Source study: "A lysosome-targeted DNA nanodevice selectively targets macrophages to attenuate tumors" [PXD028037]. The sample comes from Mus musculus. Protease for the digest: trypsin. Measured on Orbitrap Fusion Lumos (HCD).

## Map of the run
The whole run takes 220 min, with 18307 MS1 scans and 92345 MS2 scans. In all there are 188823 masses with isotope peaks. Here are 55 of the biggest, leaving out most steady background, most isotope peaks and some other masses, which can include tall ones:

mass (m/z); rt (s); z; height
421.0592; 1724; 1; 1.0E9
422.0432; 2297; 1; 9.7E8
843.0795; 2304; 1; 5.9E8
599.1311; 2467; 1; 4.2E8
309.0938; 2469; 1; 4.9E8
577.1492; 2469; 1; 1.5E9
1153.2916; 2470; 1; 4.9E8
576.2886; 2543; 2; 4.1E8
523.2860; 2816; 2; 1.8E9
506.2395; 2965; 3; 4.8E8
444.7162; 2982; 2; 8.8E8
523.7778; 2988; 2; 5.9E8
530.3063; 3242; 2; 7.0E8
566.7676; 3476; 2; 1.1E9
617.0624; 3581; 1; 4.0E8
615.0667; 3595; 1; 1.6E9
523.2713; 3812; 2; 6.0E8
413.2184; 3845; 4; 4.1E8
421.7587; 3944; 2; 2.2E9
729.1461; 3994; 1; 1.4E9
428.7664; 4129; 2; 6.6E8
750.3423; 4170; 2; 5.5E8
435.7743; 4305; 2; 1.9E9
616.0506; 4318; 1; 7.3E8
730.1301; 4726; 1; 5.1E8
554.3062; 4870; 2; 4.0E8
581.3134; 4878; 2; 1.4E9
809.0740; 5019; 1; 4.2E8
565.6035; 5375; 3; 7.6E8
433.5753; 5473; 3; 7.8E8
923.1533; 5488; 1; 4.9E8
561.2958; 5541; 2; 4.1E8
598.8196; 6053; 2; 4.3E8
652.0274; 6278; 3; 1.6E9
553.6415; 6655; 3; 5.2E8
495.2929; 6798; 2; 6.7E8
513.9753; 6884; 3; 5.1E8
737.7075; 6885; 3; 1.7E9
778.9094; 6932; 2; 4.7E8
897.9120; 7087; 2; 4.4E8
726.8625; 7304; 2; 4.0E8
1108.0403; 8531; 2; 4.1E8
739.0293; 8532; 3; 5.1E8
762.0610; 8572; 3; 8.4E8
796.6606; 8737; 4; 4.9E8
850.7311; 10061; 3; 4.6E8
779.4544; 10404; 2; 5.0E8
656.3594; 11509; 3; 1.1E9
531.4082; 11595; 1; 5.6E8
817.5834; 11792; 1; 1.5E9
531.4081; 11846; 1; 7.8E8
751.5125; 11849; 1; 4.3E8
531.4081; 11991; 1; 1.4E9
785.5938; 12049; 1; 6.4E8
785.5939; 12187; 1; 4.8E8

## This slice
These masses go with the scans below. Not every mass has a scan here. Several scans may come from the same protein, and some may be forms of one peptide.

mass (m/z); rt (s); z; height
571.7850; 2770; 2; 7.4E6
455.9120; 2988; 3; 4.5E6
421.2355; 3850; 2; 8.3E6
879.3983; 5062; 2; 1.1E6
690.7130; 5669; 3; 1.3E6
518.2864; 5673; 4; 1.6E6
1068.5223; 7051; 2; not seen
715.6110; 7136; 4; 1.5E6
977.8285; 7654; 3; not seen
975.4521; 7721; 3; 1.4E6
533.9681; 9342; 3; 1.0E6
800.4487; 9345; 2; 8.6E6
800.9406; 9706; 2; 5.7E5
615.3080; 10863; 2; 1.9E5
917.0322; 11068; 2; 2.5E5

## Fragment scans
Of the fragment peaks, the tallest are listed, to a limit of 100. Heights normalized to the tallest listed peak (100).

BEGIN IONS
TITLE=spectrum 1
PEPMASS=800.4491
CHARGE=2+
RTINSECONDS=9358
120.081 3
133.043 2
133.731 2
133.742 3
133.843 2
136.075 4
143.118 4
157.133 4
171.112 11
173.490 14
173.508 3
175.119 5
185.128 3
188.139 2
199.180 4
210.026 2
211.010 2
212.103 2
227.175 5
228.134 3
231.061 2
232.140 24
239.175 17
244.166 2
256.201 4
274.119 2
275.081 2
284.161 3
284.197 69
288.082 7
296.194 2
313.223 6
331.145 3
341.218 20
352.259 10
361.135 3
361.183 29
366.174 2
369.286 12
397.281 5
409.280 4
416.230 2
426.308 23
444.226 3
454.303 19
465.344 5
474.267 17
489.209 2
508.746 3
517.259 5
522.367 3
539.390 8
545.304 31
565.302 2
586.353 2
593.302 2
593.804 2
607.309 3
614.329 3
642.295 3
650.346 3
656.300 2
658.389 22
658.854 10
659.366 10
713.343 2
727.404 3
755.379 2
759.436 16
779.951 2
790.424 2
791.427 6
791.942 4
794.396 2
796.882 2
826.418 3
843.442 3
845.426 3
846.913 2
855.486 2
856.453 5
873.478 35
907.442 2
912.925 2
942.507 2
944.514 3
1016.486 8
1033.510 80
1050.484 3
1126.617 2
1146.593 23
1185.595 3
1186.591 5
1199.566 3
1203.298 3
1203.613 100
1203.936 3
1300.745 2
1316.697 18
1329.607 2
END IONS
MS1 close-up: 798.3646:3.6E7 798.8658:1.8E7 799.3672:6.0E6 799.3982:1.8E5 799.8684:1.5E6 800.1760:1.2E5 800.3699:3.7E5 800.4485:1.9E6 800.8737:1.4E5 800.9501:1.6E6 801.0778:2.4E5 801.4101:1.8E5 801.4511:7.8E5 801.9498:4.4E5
Proposed sequence: LGILGLC(cam)NTLAIEGR (0.99)
Explained peaks:
133.043 → Imm-C(cam)
143.118 → a2
157.133 → int(LA-CO)
171.112 → b2
175.119 → y1
185.128 → int(LA)
199.180 → int(IL-CO)
227.175 → int(IL)
232.140 → y2
256.201 → a3
275.081 → int(C(cam)N)
284.197 → b3
331.145 → int(GLC(cam))
341.218 → int(GILG)
361.183 → y3
369.286 → a4
397.281 → b4
426.308 → a5
444.226 → int(LGLC(cam))
454.303 → b5
474.267 → y4
489.209 → int(LC(cam)NT)
508.746 → y9-NH3^2
517.259 → y9^2
545.304 → y5
593.302 → y11-H2O^2
593.804 → y11-H2O^2+i
658.389 → y6
658.854 → y12^2
759.436 → y7
856.453 → y8-NH3
873.478 → y8
942.507 → b9
1016.486 → y9-NH3
1033.510 → y9
1146.593 → y10
1185.595 → y11-H2O
1186.591 → y11-NH3
1203.613 → y11
1316.697 → y12

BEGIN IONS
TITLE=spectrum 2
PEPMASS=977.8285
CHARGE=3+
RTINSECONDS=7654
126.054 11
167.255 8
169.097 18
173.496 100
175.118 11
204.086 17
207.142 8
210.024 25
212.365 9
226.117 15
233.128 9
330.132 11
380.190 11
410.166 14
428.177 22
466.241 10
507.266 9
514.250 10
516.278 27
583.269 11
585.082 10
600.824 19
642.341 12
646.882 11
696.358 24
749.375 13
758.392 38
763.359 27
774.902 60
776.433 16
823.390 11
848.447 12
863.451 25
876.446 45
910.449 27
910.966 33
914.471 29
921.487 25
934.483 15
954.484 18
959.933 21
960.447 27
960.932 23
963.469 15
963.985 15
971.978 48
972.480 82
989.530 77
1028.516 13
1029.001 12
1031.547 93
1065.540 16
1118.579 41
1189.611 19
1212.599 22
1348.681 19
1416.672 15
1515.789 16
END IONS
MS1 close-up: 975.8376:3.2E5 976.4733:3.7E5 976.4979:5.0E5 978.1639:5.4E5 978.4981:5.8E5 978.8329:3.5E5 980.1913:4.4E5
Proposed sequence: SFGDKDLILPN(deam)GGTPAGTASPASSSSLLNR (0.80)
Explained peaks:
169.097 → int(PA)
175.118 → y1
226.117 → int(PAG)
428.177 → int(PN(deam)GGT)
507.266 → y10-H2O^2
516.278 → y10^2
749.375 → y16-H2O^2
758.392 → y16^2
763.359 → b7
776.433 → y7
848.447 → a8
863.451 → y8
876.446 → b8
934.483 → y9
963.469 → y21-NH3^2
971.978 → y21^2
972.480 → y21^2+i
989.530 → b9
1028.516 → y22^2
1031.547 → y10
1118.579 → y11
1189.611 → y12
1515.789 → y16

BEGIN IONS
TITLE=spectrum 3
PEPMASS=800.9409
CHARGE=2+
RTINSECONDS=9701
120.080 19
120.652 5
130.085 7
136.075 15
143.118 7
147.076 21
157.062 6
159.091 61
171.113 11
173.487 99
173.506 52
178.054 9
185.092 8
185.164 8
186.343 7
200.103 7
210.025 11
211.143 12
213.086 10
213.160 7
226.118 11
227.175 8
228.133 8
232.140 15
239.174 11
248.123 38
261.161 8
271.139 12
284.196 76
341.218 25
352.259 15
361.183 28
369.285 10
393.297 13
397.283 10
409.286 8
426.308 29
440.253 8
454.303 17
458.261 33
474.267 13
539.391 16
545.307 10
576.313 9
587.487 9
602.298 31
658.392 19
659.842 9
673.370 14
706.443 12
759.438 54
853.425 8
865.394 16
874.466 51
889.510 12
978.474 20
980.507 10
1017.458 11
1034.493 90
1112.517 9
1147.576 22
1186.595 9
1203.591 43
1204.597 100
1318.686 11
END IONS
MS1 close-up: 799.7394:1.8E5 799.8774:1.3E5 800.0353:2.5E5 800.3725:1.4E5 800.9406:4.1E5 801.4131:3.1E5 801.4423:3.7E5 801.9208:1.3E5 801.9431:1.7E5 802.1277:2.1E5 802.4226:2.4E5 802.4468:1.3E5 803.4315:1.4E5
Relative to scan 1, the neutral mass is about 0.98 Da heavier. Recurring here: scan 1's b4, b5, y2, y3, y4, y5, y6 and y7. Shifted by that mass: scan 1's y8 to 874.466, y9 to 1034.493, y10 to 1147.576, y11 to 1204.597.
Proposed sequence: LGILGLC(cam)N(deam)TLAIEGR (0.99)
Explained peaks:
143.118 → a2
171.113 → b2
232.140 → y2
284.196 → b3
341.218 → int(GILG)
361.183 → y3
369.285 → a4
397.283 → b4
426.308 → a5
454.303 → b5
474.267 → y4
545.307 → y5
658.392 → y6
759.438 → y7
874.466 → y8
1017.458 → y9-NH3
1034.493 → y9
1147.576 → y10
1186.595 → y11-H2O
1204.597 → y11

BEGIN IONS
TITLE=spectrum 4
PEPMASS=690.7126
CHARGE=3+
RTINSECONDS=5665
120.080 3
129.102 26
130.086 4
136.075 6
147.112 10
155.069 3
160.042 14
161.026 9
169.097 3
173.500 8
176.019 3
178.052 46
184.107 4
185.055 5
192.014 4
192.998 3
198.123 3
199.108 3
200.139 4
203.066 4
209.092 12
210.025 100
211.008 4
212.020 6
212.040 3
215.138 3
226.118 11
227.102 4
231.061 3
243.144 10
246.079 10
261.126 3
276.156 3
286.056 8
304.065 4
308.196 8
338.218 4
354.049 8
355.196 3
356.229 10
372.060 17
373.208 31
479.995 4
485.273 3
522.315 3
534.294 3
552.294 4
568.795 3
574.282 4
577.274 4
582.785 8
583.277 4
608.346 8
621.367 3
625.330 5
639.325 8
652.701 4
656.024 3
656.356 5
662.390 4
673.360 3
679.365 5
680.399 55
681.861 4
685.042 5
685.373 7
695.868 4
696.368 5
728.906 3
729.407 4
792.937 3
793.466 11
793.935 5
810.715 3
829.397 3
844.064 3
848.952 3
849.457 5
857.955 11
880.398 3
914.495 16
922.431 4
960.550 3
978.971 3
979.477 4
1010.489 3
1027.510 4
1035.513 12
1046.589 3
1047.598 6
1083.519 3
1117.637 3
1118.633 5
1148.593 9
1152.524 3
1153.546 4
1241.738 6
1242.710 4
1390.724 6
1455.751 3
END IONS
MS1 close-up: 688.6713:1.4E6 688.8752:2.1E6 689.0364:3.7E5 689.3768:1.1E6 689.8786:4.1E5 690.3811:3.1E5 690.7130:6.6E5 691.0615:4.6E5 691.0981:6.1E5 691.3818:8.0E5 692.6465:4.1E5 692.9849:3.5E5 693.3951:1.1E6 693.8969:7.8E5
Proposed sequence: NKLEESQPTHLIPPLPEK (0.99)
Explained peaks:
129.102 → y1-H2O
130.086 → y1-NH3
147.112 → y1
226.118 → b2-NH3
243.144 → b2
276.156 → y2
308.196 → int(IPP)
338.218 → b3-H2O
355.196 → y3-H2O
356.229 → b3
373.208 → y3
485.273 → b4
522.315 → y9^2
534.294 → int(PPLPE)
574.282 → b10-NH3^2
582.785 → b10^2
621.367 → y11^2
639.325 → b11^2
652.701 → y17^3
662.390 → y6-H2O
680.399 → y6
685.042 → precursor-NH3^3
685.373 → precursor-NH3^3+i
695.868 → b12^2
696.368 → b12^2+i
728.906 → y13^2
729.407 → y13^2+i
829.397 → b7
848.952 → y15-H2O^2
849.457 → b15^2
857.955 → y15^2
914.495 → y16^2
1010.489 → b9-NH3
1027.510 → b9
1241.738 → y11
1390.724 → b12

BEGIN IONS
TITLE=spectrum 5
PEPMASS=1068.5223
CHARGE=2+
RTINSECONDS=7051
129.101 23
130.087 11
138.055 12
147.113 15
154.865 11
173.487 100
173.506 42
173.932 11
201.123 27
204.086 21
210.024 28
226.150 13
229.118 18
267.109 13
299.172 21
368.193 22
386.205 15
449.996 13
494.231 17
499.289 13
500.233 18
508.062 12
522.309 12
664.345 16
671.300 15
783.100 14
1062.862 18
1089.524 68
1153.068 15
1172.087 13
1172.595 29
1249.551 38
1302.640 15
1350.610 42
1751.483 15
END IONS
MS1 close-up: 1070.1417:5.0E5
Proposed sequence: IGQSLSSLTC(cam)PAEQGIMSEK (0.90)
Explained peaks:
129.101 → y1-H2O
130.087 → y1-NH3
147.113 → y1
299.172 → b3
368.193 → b4-H2O
386.205 → b4
494.231 → y4
499.289 → b5
664.345 → y6
1089.524 → y10
1249.551 → y11
1350.610 → y12

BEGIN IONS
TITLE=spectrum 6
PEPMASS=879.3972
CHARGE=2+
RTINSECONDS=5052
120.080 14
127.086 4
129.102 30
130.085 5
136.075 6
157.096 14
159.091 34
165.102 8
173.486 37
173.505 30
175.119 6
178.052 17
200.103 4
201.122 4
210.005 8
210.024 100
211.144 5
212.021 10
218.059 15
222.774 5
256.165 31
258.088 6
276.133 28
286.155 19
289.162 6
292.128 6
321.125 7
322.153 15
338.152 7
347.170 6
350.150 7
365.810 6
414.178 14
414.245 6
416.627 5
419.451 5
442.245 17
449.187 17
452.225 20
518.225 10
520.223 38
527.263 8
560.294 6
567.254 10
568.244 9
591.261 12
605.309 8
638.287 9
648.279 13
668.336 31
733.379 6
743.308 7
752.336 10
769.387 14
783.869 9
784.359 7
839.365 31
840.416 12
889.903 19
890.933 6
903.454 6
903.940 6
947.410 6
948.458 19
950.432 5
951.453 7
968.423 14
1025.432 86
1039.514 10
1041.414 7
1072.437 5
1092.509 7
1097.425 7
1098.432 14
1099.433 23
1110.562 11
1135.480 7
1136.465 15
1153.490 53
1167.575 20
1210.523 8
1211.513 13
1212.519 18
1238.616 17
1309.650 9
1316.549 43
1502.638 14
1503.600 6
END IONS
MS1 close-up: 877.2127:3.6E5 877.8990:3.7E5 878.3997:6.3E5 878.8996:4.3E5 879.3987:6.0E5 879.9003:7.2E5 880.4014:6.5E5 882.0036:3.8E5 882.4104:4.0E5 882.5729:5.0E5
Proposed sequence: GVVWYQGESNADYNR (0.99)
Explained peaks:
129.102 → a2
136.075 → Imm-Y
157.096 → b2
159.091 → Imm-W
175.119 → y1
256.165 → b3
289.162 → y2
442.245 → b4
452.225 → y3
567.254 → y4
568.244 → y10-H2O^2
605.309 → b5
638.287 → y5
733.379 → b6
743.308 → y12-NH3^2
752.336 → y6
839.365 → y7
968.423 → y8
1025.432 → y9
1135.480 → y10-H2O
1136.465 → y10-NH3
1153.490 → y10
1316.549 → y11
1502.638 → y12

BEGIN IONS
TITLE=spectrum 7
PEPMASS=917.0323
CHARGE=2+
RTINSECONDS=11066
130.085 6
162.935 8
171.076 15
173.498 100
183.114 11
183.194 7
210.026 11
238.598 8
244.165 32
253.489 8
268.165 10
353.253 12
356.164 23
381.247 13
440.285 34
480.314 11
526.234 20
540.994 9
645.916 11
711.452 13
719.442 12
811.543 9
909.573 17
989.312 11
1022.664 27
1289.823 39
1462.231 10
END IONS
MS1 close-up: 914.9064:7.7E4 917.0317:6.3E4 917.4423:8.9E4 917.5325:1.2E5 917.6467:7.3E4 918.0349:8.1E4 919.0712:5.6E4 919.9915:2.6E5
Proposed sequence: (pyro)-QMLSTPGIIVVGTIPVPK (0.90)
Explained peaks:
130.085 → y1-NH3
244.165 → y2
268.165 → int(PGI)
356.164 → b3
381.247 → int(PGII)
440.285 → y4
526.234 → b5-H2O
711.452 → y7
909.573 → y9
1022.664 → y10
1289.823 → y13

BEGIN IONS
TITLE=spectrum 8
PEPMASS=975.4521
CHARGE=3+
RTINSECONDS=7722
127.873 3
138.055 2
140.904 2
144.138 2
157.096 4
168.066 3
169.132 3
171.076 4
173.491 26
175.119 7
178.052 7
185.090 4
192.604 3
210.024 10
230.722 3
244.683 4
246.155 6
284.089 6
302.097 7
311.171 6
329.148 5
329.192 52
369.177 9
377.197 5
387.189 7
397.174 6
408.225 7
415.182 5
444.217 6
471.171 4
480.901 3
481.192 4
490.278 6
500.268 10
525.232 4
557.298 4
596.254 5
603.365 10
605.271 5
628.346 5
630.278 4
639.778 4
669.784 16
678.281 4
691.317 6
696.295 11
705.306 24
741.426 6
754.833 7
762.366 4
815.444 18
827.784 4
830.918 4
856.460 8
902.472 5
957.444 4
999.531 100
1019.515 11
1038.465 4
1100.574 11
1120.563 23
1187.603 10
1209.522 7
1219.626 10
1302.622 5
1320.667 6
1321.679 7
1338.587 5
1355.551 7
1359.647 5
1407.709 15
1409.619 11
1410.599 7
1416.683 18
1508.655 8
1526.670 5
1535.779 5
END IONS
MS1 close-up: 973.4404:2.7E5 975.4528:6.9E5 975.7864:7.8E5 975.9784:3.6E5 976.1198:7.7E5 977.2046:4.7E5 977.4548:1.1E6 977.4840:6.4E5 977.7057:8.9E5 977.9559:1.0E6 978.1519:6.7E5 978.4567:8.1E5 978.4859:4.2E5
Proposed sequence: DMPHPLAGSSSEEAVGGDSTPSPDLLMAR (0.99)
Explained peaks:
157.096 → int(VG)
175.119 → y1
185.090 → int(PS)
246.155 → y2
377.197 → y3
397.174 → int(PSPD)
408.225 → y7^2
481.192 → b4
490.278 → y4
500.268 → y9^2
596.254 → b12-H2O^2
603.365 → y5
605.271 → b12^2
669.784 → b13^2
691.317 → b6
696.295 → b14-H2O^2
705.306 → b14^2
754.833 → b15^2
762.366 → b7
815.444 → y7
902.472 → y8
957.444 → y19-H2O^2
999.531 → y9
1100.574 → y10
1187.603 → y11
1209.522 → b12
1302.622 → y12
1338.587 → b13
1359.647 → y13
1409.619 → b14
1416.683 → y14
1508.655 → b15
Likely co-fragmented peptide: EGDIQSTVTYDLALDPGR (2+, m/z 975.48): b3 302.097, y3 329.192, b4 415.182, y4 444.217, y7 741.426, y9 1019.515, y10 1120.563, y11 1219.626, y13 1407.709

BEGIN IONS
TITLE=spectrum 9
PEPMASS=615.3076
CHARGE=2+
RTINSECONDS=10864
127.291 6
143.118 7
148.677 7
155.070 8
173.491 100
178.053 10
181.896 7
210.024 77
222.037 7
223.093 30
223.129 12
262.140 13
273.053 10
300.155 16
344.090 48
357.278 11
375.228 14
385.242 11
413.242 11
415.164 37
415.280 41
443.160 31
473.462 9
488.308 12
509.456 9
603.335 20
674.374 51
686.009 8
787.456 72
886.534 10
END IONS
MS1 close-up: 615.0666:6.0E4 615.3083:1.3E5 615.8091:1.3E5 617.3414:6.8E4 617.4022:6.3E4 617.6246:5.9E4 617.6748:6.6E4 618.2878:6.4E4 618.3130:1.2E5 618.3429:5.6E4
Proposed sequence: C(pyrocam)EAVIADILDK (0.75)
Explained peaks:
262.140 → y2
273.053 → b2
300.155 → int(EAV)
344.090 → b3
375.228 → y3
413.242 → int(EAVI)
415.164 → a4
443.160 → b4
488.308 → y4
603.335 → y5
674.374 → y6
787.456 → y7
886.534 → y8

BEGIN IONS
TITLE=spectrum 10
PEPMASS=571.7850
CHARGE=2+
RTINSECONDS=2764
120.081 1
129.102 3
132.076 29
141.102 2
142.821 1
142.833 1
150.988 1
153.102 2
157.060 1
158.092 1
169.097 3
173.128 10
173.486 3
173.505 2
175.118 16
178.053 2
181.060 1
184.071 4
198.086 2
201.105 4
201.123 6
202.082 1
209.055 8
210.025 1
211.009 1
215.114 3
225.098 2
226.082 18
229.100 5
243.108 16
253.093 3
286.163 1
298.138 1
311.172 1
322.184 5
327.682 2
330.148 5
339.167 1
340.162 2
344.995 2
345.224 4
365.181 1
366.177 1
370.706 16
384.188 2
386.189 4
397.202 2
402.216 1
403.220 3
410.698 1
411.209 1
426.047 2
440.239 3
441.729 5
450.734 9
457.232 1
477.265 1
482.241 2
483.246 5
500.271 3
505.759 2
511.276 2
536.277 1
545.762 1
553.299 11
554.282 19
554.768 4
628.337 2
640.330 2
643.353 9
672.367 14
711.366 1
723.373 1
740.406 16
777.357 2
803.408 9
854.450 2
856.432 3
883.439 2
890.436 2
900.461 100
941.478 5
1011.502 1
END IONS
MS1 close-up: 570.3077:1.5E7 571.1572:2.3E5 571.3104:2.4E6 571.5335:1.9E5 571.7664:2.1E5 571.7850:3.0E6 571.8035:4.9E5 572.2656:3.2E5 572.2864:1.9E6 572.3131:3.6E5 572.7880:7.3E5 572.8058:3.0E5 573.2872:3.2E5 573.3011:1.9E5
Proposed sequence: NQPMTPEAVR (0.99)
Explained peaks:
158.092 → y1-NH3
175.118 → y1
201.105 → int(PM-CO)
215.114 → a2
225.098 → b2-H2O
226.082 → b2-NH3
229.100 → int(PM)
243.108 → b2
286.163 → y5^2
298.138 → int(PEA)
327.682 → y6-H2O^2
330.148 → int(PMT)
340.162 → b3
345.224 → y3
441.729 → y8-H2O^2
450.734 → y8^2
505.759 → y9-H2O^2
672.367 → y6
803.408 → y7
883.439 → y8-NH3
900.461 → y8

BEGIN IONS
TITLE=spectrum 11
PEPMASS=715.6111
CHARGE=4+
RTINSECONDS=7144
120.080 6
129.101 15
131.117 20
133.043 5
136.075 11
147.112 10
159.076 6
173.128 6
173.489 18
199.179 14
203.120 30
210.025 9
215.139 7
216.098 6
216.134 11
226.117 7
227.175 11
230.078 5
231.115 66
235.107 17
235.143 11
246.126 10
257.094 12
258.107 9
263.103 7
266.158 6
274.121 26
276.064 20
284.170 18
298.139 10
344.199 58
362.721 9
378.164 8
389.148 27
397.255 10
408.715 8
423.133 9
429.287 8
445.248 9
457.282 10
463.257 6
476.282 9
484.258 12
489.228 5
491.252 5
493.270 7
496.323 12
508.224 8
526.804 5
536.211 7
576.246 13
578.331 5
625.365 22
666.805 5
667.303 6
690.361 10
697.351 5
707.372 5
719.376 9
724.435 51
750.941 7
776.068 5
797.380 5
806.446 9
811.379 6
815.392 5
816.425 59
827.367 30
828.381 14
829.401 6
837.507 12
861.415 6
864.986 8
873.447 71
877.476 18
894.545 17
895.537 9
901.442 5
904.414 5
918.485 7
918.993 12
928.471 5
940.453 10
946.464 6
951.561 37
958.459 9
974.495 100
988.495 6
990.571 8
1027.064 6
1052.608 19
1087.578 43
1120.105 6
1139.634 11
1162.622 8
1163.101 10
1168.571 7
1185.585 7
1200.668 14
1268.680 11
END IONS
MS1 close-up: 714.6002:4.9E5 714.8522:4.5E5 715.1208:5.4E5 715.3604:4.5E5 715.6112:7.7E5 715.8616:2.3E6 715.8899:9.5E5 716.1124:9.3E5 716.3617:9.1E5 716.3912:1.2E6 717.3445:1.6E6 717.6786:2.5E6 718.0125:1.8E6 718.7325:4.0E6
Proposed sequence: IC(cam)DFSN(deam)ASKPQTIQESTGGIVEVLHK (0.60); alternatively IC(cam)DFSNASKPQTIQ(deam)ESTGGIVEVLHK (0.15); alternatively IC(cam)DFSNASKPQ(deam)TIQESTGGIVEVLHK (0.15)
Explained peaks for the first candidate:
120.080 → Imm-F
129.101 → y1-H2O
133.043 → Imm-C(cam)
147.112 → y1
216.098 → int(TGG)
246.126 → a2
266.158 → y2-H2O
274.121 → b2
284.170 → y2
362.721 → y6^2
389.148 → b3
397.255 → y3
423.133 → int(C(cam)DF)
476.282 → y9^2
496.323 → y4
508.224 → a4
526.804 → y10^2
536.211 → b4
625.365 → y5
666.805 → b12-H2O^2
667.303 → b12-H2O^2+i
690.361 → y13-NH3^2
697.351 → int(PQTIQE)
724.435 → y6
837.507 → y7
894.545 → y8
904.414 → b16^2
918.485 → y17^2
918.993 → y17^2+i
951.561 → y9
1052.608 → y10
1139.634 → y11
1162.622 → y22^2
1268.680 → y12

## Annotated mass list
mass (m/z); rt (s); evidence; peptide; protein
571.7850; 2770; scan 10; NQPMTPEAVR; Hsd17b4
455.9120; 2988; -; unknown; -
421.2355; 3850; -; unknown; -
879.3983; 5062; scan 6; GVVWYQGESNADYNR; Siae
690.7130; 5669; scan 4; NKLEESQPTHLIPPLPEK; Snx30
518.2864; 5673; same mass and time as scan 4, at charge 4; NKLEESQPTHLIPPLPEK; Snx30
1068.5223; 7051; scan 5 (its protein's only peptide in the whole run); IGQSLSSLTC(cam)PAEQGIMSEK; Macf1 (rests on one peptide)
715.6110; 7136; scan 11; IC(cam)DFSN(deam)ASKPQTIQESTGGIVEVLHK (site uncertain); Hsd17b4
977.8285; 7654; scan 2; SFGDKDLILPN(deam)GGTPAGTASPASSSSLLNR (uncertain); Snx30, if the peptide is right
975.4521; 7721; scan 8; DMPHPLAGSSSEEAVGGDSTPSPDLLMAR; Snx30
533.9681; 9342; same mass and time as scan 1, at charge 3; LGILGLC(cam)NTLAIEGR; Hsd17b4
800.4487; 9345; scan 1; LGILGLC(cam)NTLAIEGR; Hsd17b4
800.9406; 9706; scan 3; LGILGLC(cam)N(deam)TLAIEGR; Hsd17b4
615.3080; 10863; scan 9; C(pyrocam)EAVIADILDK (uncertain); Hsd17b4, if the peptide is right
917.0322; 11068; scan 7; (pyro)-QMLSTPGIIVVGTIPVPK; Ntpcr

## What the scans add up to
- Scans 1, 3, 10 and 11: 3 peptides of Peroxisomal multifunctional enzyme type 2 (Hsd17b4, P51660). These scans cover residues 169-183, 261-270 and 276-301 of its 735 residues. Scan 9 may belong here too.
- Scans 4 and 8: 2 peptides of Sorting nexin-30 (Snx30, Q8CE50). These scans cover residues 19-47 and 141-158 of its 437 residues. Scan 2 may belong here too.